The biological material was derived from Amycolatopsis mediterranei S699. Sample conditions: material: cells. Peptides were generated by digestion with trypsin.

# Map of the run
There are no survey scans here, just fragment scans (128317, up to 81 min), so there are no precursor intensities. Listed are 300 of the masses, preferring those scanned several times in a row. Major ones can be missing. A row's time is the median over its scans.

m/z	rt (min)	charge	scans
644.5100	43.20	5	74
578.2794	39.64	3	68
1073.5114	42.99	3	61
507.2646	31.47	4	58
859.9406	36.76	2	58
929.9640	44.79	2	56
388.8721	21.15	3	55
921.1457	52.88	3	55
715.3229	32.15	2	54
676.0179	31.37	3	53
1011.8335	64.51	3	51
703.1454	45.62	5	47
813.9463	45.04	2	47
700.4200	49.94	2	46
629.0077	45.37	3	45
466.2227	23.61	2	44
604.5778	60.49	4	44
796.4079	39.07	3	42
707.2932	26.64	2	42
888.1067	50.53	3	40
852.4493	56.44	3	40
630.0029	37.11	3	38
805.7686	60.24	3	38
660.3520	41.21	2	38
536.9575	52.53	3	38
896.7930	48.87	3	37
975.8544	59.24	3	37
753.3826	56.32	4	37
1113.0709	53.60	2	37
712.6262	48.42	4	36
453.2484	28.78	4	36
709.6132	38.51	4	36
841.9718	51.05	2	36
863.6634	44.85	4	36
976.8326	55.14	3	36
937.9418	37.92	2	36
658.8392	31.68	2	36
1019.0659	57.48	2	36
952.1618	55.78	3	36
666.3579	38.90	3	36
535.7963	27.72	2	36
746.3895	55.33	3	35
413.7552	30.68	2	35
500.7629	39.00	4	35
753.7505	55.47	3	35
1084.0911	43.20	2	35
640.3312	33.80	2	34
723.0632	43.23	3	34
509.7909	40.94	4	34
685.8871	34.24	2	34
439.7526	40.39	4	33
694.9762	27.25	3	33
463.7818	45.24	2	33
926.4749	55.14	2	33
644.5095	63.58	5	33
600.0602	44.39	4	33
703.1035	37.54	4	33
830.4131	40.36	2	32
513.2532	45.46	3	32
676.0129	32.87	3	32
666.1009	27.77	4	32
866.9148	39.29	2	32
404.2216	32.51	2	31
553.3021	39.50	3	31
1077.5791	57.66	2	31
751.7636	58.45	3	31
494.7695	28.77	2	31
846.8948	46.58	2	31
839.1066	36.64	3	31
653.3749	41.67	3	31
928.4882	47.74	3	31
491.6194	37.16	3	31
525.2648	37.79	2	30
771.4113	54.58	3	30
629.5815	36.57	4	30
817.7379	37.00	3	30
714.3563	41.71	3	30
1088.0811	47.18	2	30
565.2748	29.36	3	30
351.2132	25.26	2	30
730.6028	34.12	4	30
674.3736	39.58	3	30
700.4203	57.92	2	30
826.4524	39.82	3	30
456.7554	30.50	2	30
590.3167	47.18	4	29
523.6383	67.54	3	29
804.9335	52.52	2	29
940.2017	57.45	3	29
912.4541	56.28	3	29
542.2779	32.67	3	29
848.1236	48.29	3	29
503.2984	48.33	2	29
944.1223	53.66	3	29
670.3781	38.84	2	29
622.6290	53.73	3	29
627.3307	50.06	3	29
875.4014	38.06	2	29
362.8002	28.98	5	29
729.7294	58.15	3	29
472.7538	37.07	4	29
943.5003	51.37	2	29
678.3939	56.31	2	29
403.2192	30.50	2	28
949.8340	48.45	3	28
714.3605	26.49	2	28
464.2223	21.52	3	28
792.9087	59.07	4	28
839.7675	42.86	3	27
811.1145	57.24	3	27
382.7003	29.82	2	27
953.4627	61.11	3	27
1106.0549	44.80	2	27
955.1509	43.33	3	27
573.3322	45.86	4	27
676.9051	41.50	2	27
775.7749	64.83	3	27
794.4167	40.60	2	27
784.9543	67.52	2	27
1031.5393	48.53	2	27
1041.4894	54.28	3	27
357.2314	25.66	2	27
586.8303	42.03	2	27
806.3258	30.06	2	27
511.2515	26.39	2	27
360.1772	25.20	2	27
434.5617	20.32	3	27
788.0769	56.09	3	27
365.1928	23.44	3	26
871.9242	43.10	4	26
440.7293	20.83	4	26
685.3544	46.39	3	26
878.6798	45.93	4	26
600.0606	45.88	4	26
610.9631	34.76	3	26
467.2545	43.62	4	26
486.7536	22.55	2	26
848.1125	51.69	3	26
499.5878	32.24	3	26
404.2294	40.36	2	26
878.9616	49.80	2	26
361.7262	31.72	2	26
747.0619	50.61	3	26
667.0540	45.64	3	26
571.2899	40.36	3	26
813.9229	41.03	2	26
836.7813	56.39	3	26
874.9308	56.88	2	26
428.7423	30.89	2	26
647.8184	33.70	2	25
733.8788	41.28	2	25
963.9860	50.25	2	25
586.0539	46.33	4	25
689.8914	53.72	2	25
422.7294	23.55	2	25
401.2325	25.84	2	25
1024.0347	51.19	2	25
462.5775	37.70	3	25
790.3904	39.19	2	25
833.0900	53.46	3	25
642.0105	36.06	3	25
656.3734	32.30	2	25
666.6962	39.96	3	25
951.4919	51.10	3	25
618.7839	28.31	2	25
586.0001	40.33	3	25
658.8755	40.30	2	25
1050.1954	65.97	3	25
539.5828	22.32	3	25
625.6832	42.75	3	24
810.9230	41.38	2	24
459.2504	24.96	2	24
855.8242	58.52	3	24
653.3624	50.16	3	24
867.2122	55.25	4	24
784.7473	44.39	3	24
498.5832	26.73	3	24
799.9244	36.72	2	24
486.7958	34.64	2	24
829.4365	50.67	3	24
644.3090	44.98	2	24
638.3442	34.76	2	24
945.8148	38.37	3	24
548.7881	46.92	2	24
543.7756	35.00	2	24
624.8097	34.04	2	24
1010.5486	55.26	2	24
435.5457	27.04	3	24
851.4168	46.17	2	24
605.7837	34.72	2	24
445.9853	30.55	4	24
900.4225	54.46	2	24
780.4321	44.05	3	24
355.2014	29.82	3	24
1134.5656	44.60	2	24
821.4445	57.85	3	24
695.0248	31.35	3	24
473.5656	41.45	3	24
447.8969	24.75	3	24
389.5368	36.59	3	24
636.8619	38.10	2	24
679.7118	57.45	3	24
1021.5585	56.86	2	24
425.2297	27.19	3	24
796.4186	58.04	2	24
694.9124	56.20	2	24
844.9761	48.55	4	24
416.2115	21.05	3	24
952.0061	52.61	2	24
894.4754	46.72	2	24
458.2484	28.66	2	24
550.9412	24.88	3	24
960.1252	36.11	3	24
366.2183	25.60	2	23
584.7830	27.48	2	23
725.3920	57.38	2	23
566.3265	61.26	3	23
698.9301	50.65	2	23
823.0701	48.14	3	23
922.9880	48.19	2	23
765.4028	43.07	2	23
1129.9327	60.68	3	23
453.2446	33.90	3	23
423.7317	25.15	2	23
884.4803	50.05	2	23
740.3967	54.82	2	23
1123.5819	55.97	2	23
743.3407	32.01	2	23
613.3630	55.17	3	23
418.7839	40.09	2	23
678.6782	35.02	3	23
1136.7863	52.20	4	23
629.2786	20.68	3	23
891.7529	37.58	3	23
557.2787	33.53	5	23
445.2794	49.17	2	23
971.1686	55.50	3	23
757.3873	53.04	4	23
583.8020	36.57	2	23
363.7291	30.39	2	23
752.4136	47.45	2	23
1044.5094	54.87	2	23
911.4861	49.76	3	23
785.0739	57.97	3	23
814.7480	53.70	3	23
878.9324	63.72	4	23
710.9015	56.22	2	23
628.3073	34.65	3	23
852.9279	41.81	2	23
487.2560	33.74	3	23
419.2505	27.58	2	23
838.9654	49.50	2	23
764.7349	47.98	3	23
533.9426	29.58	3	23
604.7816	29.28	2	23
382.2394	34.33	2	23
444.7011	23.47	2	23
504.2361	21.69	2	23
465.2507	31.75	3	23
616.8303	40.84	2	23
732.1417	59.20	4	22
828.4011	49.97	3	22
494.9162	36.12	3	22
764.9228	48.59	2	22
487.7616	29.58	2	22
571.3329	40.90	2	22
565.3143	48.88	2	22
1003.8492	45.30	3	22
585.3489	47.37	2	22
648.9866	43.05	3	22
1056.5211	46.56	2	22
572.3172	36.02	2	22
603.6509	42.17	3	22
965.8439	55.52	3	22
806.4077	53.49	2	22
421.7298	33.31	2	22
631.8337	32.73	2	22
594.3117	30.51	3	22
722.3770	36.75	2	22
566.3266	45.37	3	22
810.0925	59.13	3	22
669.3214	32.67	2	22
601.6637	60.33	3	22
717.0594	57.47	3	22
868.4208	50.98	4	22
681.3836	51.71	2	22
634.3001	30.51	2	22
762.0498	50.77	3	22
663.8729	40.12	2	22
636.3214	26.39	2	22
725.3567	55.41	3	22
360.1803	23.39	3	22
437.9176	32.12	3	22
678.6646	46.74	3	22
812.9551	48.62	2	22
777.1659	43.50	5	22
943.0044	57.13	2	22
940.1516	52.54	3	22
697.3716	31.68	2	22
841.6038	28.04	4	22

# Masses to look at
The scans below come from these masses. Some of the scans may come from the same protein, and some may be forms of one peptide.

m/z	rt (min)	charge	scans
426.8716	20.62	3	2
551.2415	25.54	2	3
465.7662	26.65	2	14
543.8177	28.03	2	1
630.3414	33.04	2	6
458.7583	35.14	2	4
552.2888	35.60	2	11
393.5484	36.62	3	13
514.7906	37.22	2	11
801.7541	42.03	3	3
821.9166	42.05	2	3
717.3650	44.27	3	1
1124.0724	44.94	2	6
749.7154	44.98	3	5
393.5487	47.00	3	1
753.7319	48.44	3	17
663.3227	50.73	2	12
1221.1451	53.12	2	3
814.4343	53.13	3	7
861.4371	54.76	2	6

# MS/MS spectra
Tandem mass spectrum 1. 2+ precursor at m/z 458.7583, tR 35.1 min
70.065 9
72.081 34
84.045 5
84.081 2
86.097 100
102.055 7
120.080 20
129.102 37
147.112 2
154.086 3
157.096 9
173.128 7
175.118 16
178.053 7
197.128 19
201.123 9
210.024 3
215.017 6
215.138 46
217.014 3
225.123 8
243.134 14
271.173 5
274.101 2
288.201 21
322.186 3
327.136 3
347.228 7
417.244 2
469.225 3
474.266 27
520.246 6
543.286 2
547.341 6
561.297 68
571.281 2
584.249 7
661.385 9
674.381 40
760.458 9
Annotation:
84.045 → imm. E-H2O
86.097 → imm. L/I
102.055 → a_1
173.128 → internal LS-CO
175.118 → y_1
201.123 → internal LS
215.138 → a_2
225.123 → b_2-H2O
243.134 → b_2
271.173 → y_2-NH3
274.101 → internal SGE
288.201 → y_2
417.244 → y_3
474.266 → y_4
543.286 → y_5-H2O
561.297 → y_5
674.381 → y_6
Top hit: ELLSGEIR (99%)

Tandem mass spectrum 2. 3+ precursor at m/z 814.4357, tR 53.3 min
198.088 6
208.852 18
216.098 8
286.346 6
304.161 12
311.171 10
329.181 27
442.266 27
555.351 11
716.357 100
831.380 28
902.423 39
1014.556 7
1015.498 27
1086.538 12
Annotation:
198.088 → b_2-H2O
216.098 → b_2
304.161 → y_2
311.171 → b_3-H2O
329.181 → b_3
442.266 → b_4
555.351 → b_5
716.357 → y_6
831.380 → y_7
902.423 → y_8
1015.498 → y_9
1086.538 → y_10
Top hit: NTILILTSNLGSQAIADPSLDER (90%)

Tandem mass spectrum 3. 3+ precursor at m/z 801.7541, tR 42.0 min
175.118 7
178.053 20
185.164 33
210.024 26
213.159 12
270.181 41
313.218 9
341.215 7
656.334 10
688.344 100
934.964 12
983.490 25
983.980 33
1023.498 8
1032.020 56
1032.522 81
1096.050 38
Annotation:
175.118 → y_1
185.164 → a_2
213.159 → b_2
270.181 → b_3
341.215 → b_4
656.334 → y_12-H2O++
934.964 → y_17++
983.490 → y_18++
1023.498 → y_19-NH3++
1032.020 → y_19++
1032.522 → y_19++ 13C
1096.050 → y_21++
Top hit: LVGAPPGYVGYDQGGQLTEAVRR (90%)

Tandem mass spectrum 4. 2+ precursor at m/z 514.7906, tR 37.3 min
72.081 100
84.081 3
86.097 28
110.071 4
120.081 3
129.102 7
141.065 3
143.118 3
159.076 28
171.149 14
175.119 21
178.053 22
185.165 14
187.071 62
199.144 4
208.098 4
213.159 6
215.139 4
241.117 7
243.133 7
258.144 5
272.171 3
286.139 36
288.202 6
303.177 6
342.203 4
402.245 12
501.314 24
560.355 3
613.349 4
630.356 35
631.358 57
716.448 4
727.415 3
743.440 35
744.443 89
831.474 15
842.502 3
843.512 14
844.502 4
Annotation:
72.081 → imm. V
86.097 → imm. L/I
159.076 → a_2
171.149 → internal VV-CO
175.119 → y_1
185.165 → internal VL-CO
187.071 → b_2
199.144 → internal VV
213.159 → internal VL
215.139 → internal LE-CO
243.133 → internal LE
258.144 → a_3
286.139 → b_3
303.177 → y_2
342.203 → internal VLE
402.245 → y_3
501.314 → y_4
630.356 → y_5
743.440 → y_6
842.502 → y_7
Top hit: DAVLEVVQR (99%)

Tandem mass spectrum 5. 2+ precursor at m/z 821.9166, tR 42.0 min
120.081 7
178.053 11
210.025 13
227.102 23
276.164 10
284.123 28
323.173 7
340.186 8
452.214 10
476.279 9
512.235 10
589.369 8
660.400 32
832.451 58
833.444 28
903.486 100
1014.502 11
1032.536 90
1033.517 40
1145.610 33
Annotation:
227.102 → internal PE
276.164 → y_2
284.123 → internal GPE
340.186 → internal PEL
476.279 → y_4
589.369 → y_5
660.400 → y_6
832.451 → y_8
903.486 → y_9
1014.502 → y_10-H2O
1032.536 → y_10
1145.610 → y_11
Top hit: VDGPELEAGDALTVTR (99%)

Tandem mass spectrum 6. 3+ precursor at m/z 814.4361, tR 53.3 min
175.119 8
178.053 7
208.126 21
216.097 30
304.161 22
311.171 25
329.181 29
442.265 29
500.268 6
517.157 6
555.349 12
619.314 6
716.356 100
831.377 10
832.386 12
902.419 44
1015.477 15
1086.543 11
Same precursor as scan 2 and at about the same time. The peaks in common include that scan's b_3, b_4, b_5, y_2, y_6, y_7, y_8 and y_10.
Annotation:
175.119 → y_1
216.097 → b_2
304.161 → y_2
311.171 → b_3-H2O
329.181 → b_3
442.265 → b_4
555.349 → b_5
716.356 → y_6
831.377 → y_7
902.419 → y_8
1086.543 → y_10
Top hit: NTILILTSNLGSQAIADPSLDER (99%)

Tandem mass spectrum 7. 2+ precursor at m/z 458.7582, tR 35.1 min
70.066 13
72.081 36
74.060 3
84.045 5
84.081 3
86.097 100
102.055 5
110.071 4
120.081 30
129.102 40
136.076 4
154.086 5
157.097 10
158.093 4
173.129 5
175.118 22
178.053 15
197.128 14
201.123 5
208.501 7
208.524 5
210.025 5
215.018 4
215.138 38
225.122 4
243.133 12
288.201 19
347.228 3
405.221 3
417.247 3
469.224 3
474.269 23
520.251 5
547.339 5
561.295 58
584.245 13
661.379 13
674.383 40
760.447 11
Same precursor as scan 1 and at about the same time. The peaks in common include that scan's b_2, y_1, y_2, y_3, y_4, y_5 and y_6.
Annotation:
84.045 → imm. E-H2O
86.097 → imm. L/I
102.055 → a_1
158.093 → y_1-NH3
173.129 → internal LS-CO
175.118 → y_1
201.123 → internal LS
215.138 → a_2
225.122 → b_2-H2O
243.133 → b_2
288.201 → y_2
417.247 → y_3
474.269 → y_4
561.295 → y_5
674.383 → y_6
Top hit: ELLSGEIR (99%)

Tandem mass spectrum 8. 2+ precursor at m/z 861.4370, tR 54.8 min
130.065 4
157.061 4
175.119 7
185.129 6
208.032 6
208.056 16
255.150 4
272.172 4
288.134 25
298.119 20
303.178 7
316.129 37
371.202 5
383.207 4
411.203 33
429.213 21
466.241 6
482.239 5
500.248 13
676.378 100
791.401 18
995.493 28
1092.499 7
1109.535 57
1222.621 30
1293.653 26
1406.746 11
Annotation:
175.119 → y_1
185.129 → internal LA
288.134 → a_2
298.119 → b_2-H2O
303.178 → y_3
316.129 → b_2
411.203 → b_3-H2O
429.213 → b_3
466.241 → y_4
482.239 → b_4-H2O
500.248 → b_4
676.378 → y_6
791.401 → y_7
995.493 → y_9
1109.535 → y_10
1222.621 → y_11
1293.653 → y_12
1406.746 → y_13
Top hit: EWLALNGFDPIYGAR (99%)

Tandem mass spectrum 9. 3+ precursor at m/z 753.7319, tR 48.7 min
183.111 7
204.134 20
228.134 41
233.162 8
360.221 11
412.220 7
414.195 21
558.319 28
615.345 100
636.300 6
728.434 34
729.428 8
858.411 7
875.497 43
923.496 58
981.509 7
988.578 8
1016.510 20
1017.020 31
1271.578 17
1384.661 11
Annotation:
204.134 → y_2
228.134 → b_3
360.221 → y_4
414.195 → b_5
558.319 → y_6
615.345 → y_7
636.300 → b_13++
728.434 → y_8
875.497 → y_9
923.496 → y_18++
988.578 → y_10
1016.510 → y_20++
1271.578 → b_13
1384.661 → b_14
Top hit: AGVADPDRPTGSFLFLGPTGVGK (90%)

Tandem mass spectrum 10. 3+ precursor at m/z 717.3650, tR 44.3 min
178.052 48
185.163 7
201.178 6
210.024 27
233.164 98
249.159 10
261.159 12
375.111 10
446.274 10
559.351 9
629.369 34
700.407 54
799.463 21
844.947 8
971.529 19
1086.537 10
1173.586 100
Annotation: no assignments
Top hit: none found

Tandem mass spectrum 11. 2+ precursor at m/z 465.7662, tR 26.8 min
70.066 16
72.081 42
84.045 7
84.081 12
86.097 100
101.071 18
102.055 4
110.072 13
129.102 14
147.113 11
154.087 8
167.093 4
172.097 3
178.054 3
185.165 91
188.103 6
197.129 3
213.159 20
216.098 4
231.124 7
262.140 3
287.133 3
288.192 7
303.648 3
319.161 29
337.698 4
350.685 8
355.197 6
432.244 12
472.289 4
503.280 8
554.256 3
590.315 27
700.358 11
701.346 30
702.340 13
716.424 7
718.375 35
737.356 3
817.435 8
Annotation:
72.081 → imm. V
84.045 → imm. Q-NH3
84.081 → imm. K-NH3
86.097 → imm. L/I
101.071 → imm. Q
129.102 → y_1-H2O
147.113 → y_1
185.165 → a_2
188.103 → internal QS-CO
213.159 → b_2
216.098 → internal QS
262.140 → y_2
287.133 → internal QSA
319.161 → y_3
350.685 → y_7-H2O++
432.244 → y_4
503.280 → y_5
590.315 → y_6
700.358 → y_7-H2O
701.346 → y_7-NH3
718.375 → y_7
817.435 → y_8
Top hit: LVQSAIGDK (99%)

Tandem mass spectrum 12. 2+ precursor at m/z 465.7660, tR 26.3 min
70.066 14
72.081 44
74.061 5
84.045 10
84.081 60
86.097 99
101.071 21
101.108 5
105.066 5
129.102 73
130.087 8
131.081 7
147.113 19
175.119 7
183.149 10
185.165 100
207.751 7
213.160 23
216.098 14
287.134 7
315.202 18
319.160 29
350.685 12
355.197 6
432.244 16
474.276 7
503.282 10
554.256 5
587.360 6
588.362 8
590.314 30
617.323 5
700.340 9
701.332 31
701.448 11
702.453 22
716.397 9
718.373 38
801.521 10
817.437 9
Same precursor as scan 11 and at about the same time. The peaks in common include scan 11's b_2, y_1, y_3, y_4, y_5, y_6, y_7 and y_8.
Annotation:
72.081 → imm. V
84.045 → imm. Q-NH3
84.081 → imm. K-NH3
86.097 → imm. L/I
101.071 → imm. Q
101.108 → imm. K
129.102 → y_1-H2O
130.087 → y_1-NH3
147.113 → y_1
185.165 → a_2
213.160 → b_2
216.098 → internal QS
287.134 → internal QSA
319.160 → y_3
350.685 → y_7-H2O++
432.244 → y_4
503.282 → y_5
590.314 → y_6
718.373 → y_7
817.437 → y_8
Top hit: LVQSAIGDK (99%)

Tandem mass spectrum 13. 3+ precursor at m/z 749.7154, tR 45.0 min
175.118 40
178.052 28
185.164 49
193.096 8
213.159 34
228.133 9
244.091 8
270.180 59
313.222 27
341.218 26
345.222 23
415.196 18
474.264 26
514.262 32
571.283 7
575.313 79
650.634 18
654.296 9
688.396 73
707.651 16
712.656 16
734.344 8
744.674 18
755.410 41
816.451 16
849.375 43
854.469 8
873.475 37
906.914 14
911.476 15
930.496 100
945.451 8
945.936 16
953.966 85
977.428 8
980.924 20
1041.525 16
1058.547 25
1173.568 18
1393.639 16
Relative to scan 3, the neutral mass is about 156.12 Da lighter. Shared peaks include that scan's b_2, b_3, b_4 and y_1. Shifted by that mass, divided by the ion's charge: scan 3's y_19++ to 953.966 (y_18++ here).
Annotation:
175.118 → y_1
185.164 → a_2
213.159 → b_2
228.133 → internal VGA
244.091 → internal DQ
270.180 → b_3
313.222 → a_4
341.218 → b_4
345.222 → y_3
415.196 → internal PPGY
474.264 → y_4
514.262 → internal PPGYV
571.283 → internal PPGYVG
575.313 → y_5
688.396 → y_6
755.410 → b_8
816.451 → y_7
854.469 → b_9
873.475 → y_8
930.496 → y_9
945.451 → y_18-NH3++
953.966 → y_18++
1041.525 → y_10-NH3
1058.547 → y_10
1173.568 → y_11
Top hit: LVGAPPGYVGYDQGGQLTEAVR (99%)

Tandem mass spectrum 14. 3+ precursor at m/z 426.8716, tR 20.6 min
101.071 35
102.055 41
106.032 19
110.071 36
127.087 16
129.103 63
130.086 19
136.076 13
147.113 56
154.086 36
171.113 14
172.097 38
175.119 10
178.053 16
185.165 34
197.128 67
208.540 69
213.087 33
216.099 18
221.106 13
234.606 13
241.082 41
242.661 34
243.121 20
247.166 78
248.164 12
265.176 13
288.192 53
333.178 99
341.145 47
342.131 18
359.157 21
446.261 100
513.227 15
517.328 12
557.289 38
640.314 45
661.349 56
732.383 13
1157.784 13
Annotation: no assignments
Top hit: not identified

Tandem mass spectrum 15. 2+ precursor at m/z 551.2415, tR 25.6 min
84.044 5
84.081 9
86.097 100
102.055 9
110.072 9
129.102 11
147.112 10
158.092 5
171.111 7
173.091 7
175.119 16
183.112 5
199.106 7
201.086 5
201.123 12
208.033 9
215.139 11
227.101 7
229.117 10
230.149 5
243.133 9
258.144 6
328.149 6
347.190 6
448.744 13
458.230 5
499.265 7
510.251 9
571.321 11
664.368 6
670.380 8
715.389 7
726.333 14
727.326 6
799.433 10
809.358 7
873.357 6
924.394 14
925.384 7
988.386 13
Annotation:
84.044 → imm. E-H2O
84.081 → imm. K-NH3
86.097 → imm. L/I
102.055 → imm. E
129.102 → y_1-H2O
147.112 → y_1
173.091 → internal AE-CO
201.086 → internal AE
201.123 → a_2
229.117 → b_2
258.144 → y_2-H2O
347.190 → y_3
510.251 → y_4
726.333 → y_6
809.358 → y_7-CH4SO
873.357 → y_7
924.394 → y_8-CH4SO
988.386 → y_8
Top hit: IDM[+15.9949]SEYAEK (99%)

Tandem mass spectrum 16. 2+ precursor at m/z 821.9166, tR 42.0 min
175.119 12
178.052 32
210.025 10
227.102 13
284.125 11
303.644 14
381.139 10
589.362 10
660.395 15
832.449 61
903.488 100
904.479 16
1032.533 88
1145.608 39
The same precursor as scan 5 and at about the same time. Shared peaks include that scan's y_5, y_6, y_8, y_9, y_10 and y_11.
Annotation:
175.119 → y_1
227.102 → internal PE
284.125 → internal GPE
589.362 → y_5
660.395 → y_6
832.449 → y_8
903.488 → y_9
1032.533 → y_10
1145.608 → y_11
Top hit: VDGPELEAGDALTVTR (90%)

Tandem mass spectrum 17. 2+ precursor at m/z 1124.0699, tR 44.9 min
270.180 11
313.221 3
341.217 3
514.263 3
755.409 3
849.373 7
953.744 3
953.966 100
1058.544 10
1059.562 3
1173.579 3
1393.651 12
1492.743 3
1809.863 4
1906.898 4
Same neutral mass as scan 13, at another charge and at about the same time. Shared peaks include that scan's b_3, b_4, b_8, y_10, y_11 and y_18++.
Annotation:
270.180 → b_3
313.221 → a_4
341.217 → b_4
514.263 → internal PPGYV
755.409 → b_8
953.966 → y_18++
1058.544 → y_10
1173.579 → y_11
1393.651 → y_13
1492.743 → y_14
1809.863 → y_17
1906.898 → y_18
Top hit: LVGAPPGYVGYDQGGQLTEAVR (90%)

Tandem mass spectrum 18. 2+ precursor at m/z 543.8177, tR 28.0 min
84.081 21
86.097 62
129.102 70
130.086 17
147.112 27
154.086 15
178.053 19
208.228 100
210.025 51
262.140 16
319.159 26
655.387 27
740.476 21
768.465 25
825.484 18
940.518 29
Relative to scan 11, the neutral mass is about 156.10 Da heavier. Shared peaks include that scan's y_1, y_2 and y_3.
Annotation:
84.081 → imm. K-NH3
86.097 → imm. L/I
129.102 → y_1-H2O
130.086 → y_1-NH3
147.112 → y_1
262.140 → y_2
319.159 → y_3
655.387 → b_6
740.476 → a_7
768.465 → b_7
825.484 → b_8
940.518 → b_9
Top hit: RLVQSAIGDK (90%)

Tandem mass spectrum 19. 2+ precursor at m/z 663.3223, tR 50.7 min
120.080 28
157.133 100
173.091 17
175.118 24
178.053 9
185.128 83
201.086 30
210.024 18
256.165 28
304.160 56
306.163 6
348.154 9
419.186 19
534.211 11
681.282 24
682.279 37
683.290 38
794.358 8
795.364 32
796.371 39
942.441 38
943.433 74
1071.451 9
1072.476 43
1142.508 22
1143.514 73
Annotation:
120.080 → imm. F
157.133 → a_2
173.091 → internal AE-CO
175.118 → y_1
185.128 → b_2
201.086 → internal AE
256.165 → b_3
304.160 → y_2
348.154 → internal AEF
419.186 → y_3
534.211 → y_4
681.282 → y_5
794.358 → y_6
Top hit: ALAEFLFDDER (99%)

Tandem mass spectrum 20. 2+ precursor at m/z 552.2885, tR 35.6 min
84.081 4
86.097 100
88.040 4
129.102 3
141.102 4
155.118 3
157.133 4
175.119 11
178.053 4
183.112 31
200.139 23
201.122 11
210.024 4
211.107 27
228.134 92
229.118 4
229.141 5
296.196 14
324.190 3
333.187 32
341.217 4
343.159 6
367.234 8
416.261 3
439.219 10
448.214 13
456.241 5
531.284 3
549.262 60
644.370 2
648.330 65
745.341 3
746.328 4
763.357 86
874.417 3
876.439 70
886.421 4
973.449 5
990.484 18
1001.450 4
Annotation:
86.097 → imm. L/I
88.040 → imm. D
175.119 → y_1
183.112 → internal VT-H2O
200.139 → a_2
201.122 → internal VT
211.107 → b_2-NH3
228.134 → b_2
229.118 → internal LD
324.190 → b_3-NH3
333.187 → y_3
341.217 → b_3
343.159 → internal NLD
439.219 → b_4-NH3
448.214 → y_4
456.241 → b_4
549.262 → y_5
648.330 → y_6
745.341 → y_7-H2O
746.328 → y_7-NH3
763.357 → y_7
876.439 → y_8
973.449 → y_9-NH3
990.484 → y_9
Top hit: LNLDVTDSAR (99%)

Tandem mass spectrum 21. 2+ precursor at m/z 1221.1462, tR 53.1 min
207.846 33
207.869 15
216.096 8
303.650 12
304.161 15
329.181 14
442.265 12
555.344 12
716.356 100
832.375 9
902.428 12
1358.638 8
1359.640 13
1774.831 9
The same neutral mass as scan 2, in a different charge state and at about the same time. Shared peaks include that scan's b_2, b_3, b_4, b_5, y_2, y_6 and y_8.
Annotation:
216.096 → b_2
304.161 → y_2
329.181 → b_3
442.265 → b_4
555.344 → b_5
716.356 → y_6
902.428 → y_8
1358.638 → y_13
1359.640 → y_13 13C
Top hit: NTILILTSNLGSQAIADPSLDER (90%)

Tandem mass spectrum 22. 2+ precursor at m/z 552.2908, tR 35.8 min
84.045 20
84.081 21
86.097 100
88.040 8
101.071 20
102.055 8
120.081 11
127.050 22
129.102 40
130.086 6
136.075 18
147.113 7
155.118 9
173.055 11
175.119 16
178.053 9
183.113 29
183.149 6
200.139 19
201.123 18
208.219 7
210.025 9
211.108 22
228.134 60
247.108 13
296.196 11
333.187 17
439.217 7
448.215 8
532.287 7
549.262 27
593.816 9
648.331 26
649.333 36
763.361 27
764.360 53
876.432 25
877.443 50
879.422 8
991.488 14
The same precursor as scan 20 and at about the same time. The peaks in common include that scan's b_2, y_1, y_3, y_4, y_5, y_6 and y_7.
Annotation:
86.097 → imm. L/I
88.040 → imm. D
175.119 → y_1
183.113 → internal VT-H2O
200.139 → a_2
201.123 → internal VT
211.108 → b_2-NH3
228.134 → b_2
333.187 → y_3
439.217 → b_4-NH3
448.215 → y_4
549.262 → y_5
648.331 → y_6
763.361 → y_7
Top hit: LNLDVTDSAR (99%)

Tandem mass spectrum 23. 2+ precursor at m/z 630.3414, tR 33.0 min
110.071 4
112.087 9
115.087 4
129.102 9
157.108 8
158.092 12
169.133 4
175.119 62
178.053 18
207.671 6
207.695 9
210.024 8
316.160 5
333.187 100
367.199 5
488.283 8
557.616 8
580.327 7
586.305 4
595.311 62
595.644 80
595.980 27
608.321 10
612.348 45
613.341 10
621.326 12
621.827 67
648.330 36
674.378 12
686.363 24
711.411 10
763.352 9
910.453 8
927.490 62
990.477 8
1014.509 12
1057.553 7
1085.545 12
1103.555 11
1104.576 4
Against scan 22, the neutral mass is about 156.10 Da heavier. Shared peaks include scan 22's y_1, y_3, y_6 and y_7.
Annotation:
112.087 → imm. R-NH3
157.108 → y_1-H2O
158.092 → y_1-NH3
175.119 → y_1
316.160 → y_3-NH3
333.187 → y_3
595.311 → b_5-NH3
612.348 → b_5
621.326 → p-H2O++
621.827 → p-NH3++
648.330 → y_6
711.411 → b_6
763.352 → y_7
910.453 → b_8-NH3
927.490 → b_8
990.477 → y_9
1014.509 → b_9
1057.553 → a_10
1085.545 → b_10
1103.555 → y_10
Top hit: RLNLDVTDSAR (99%)

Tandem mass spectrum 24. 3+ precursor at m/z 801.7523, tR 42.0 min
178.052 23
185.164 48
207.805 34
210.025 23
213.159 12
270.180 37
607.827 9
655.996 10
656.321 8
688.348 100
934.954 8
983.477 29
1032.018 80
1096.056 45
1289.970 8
The same precursor as scan 3 and at about the same time. Shared peaks include scan 3's b_2, b_3, y_17++, y_18++, y_19++ and y_21++.
Annotation:
185.164 → a_2
213.159 → b_2
270.180 → b_3
607.827 → y_11++
934.954 → y_17++
983.477 → y_18++
1032.018 → y_19++
1096.056 → y_21++
Top hit: LVGAPPGYVGYDQGGQLTEAVRR (90%)

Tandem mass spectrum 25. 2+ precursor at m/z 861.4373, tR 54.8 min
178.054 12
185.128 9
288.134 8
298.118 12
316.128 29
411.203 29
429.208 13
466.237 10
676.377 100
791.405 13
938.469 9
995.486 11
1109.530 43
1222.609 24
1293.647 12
The same precursor as scan 8 and at about the same time. Recurring here: scan 8's b_3, y_4, y_6, y_7, y_9, y_10, y_11 and y_12.
Annotation:
185.128 → internal LA
288.134 → a_2
298.118 → b_2-H2O
316.128 → b_2
411.203 → b_3-H2O
429.208 → b_3
466.237 → y_4
676.377 → y_6
791.405 → y_7
938.469 → y_8
995.486 → y_9
1109.530 → y_10
1222.609 → y_11
1293.647 → y_12
Top hit: EWLALNGFDPIYGAR (99%)

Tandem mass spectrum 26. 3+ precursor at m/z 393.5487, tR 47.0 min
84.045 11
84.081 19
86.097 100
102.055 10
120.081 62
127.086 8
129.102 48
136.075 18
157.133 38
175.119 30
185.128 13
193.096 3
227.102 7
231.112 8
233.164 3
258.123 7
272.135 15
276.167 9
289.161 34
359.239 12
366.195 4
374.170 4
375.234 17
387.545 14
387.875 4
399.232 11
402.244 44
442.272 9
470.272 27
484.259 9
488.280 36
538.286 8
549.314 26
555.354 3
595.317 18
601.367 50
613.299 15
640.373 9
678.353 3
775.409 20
Annotation:
84.045 → imm. E-H2O
84.081 → imm. K-NH3
86.097 → imm. L/I
102.055 → imm. E
120.081 → imm. F
175.119 → y_1
227.102 → internal PE
258.123 → b_2-H2O
272.135 → y_2-NH3
289.161 → y_2
374.170 → internal PEF
387.545 → p-H2O+++
387.875 → p-NH3+++
402.244 → y_3
484.259 → b_4-NH3
549.314 → y_4
613.299 → b_5-NH3
678.353 → y_5
775.409 → y_6
Top hit: QFKPEFLNR (99%)

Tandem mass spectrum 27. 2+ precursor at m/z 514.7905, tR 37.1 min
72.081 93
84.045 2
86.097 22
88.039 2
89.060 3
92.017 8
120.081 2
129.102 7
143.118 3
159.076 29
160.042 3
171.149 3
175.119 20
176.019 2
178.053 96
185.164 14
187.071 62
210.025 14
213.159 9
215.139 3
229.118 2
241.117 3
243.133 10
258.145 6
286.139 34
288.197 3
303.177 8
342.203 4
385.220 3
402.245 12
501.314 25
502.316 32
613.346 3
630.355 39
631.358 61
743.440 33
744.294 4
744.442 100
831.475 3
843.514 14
The same precursor as scan 4 and at about the same time. Shared peaks include that scan's b_2, b_3, y_1, y_2, y_3, y_4, y_5 and y_6.
Annotation:
72.081 → imm. V
84.045 → imm. E-H2O
86.097 → imm. L/I
88.039 → a_1
159.076 → a_2
175.119 → y_1
185.164 → internal VL-CO
187.071 → b_2
213.159 → internal VL
215.139 → internal LE-CO
229.118 → internal EV
243.133 → internal LE
258.145 → a_3
286.139 → b_3
303.177 → y_2
342.203 → internal VLE
385.220 → y_3-NH3
402.245 → y_3
501.314 → y_4
630.355 → y_5
743.440 → y_6
Top hit: DAVLEVVQR (99%)

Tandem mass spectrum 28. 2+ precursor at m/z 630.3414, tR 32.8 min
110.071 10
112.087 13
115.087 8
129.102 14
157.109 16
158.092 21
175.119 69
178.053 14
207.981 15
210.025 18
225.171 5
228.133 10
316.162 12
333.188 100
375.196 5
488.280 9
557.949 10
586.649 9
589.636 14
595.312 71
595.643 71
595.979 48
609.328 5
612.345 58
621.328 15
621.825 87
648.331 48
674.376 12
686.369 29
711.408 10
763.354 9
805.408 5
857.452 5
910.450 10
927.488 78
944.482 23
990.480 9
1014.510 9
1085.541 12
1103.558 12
The same precursor as scan 23 and at about the same time. Recurring here: that scan's b_9, b_10, y_1, y_3, y_6, y_7, y_9 and y_10.
Annotation:
112.087 → imm. R-NH3
157.109 → y_1-H2O
158.092 → y_1-NH3
175.119 → y_1
228.133 → internal LN
316.162 → y_3-NH3
333.188 → y_3
595.312 → b_5-NH3
612.345 → b_5
621.328 → p-H2O++
621.825 → p-NH3++
648.331 → y_6
711.408 → b_6
763.354 → y_7
910.450 → b_8-NH3
927.488 → b_8
990.480 → y_9
1014.510 → b_9
1085.541 → b_10
1103.558 → y_10
Top hit: RLNLDVTDSAR (99%)

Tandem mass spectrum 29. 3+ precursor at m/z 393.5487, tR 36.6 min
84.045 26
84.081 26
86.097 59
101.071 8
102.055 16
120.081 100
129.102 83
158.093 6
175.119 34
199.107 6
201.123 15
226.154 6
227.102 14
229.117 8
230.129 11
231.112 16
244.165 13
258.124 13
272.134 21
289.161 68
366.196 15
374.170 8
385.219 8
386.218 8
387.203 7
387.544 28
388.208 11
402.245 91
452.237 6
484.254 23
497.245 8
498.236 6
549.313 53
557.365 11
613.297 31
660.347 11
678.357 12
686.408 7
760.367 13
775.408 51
The same precursor as scan 26, but 10 min earlier. Recurring here: scan 26's y_1, y_2, y_3, y_4, y_5 and y_6.
Annotation:
84.045 → imm. E-H2O
84.081 → imm. K-NH3
86.097 → imm. L/I
101.071 → a_1
102.055 → imm. E
120.081 → imm. F
158.093 → y_1-NH3
175.119 → y_1
199.107 → internal PE-CO
226.154 → internal KP
227.102 → internal PE
258.124 → b_2-H2O
272.134 → y_2-NH3
289.161 → y_2
374.170 → internal PEF
385.219 → y_3-NH3
386.218 → b_3-H2O
387.203 → b_3-NH3
387.544 → p-H2O+++
388.208 → y_6++
402.245 → y_3
484.254 → b_4-NH3
549.313 → y_4
613.297 → b_5-NH3
660.347 → y_5-H2O
678.357 → y_5
760.367 → b_6-NH3
775.408 → y_6
Top hit: QFKPEFLNR (99%)

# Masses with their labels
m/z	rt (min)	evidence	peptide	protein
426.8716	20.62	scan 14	unlabelled	-
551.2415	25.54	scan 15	IDM[+15.9949]SEYAEK	clpB
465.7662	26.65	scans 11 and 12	LVQSAIGDK	clpB
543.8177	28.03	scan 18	RLVQSAIGDK	clpB
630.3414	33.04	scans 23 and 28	RLNLDVTDSAR	clpB
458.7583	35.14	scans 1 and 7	ELLSGEIR	clpB
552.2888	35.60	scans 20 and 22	LNLDVTDSAR	clpB
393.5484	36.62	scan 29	QFKPEFLNR	clpB
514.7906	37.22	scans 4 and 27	DAVLEVVQR	clpB
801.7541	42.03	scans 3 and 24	LVGAPPGYVGYDQGGQLTEAVRR	clpB
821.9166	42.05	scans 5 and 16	VDGPELEAGDALTVTR	clpB
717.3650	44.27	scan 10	unlabelled	-
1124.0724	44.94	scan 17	LVGAPPGYVGYDQGGQLTEAVR	clpB
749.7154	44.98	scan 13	LVGAPPGYVGYDQGGQLTEAVR	clpB
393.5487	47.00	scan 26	QFKPEFLNR	clpB
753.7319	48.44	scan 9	AGVADPDRPTGSFLFLGPTGVGK	clpB
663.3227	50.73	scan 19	ALAEFLFDDER	clpB
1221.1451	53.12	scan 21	NTILILTSNLGSQAIADPSLDER	clpB
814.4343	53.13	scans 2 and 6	NTILILTSNLGSQAIADPSLDER	clpB
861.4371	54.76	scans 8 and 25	EWLALNGFDPIYGAR	clpB

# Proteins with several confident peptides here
- Scans 1, 2, 3, 4, 5, 6, 7, 8, 9, 11, 12, 13, 15, 16, 17, 18, 19, 20, 21, 22, 23, 24, 25, 26, 27, 28 and 29: 15 peptides of Chaperone protein ClpB (clpB, A0A9R0P8C6). These scans cover residues 594-616, 622-632, 637-645, 651-673, 716-738, 742-759, 793-818, 822-831, 835-842 and 849-864 of its 865 residues.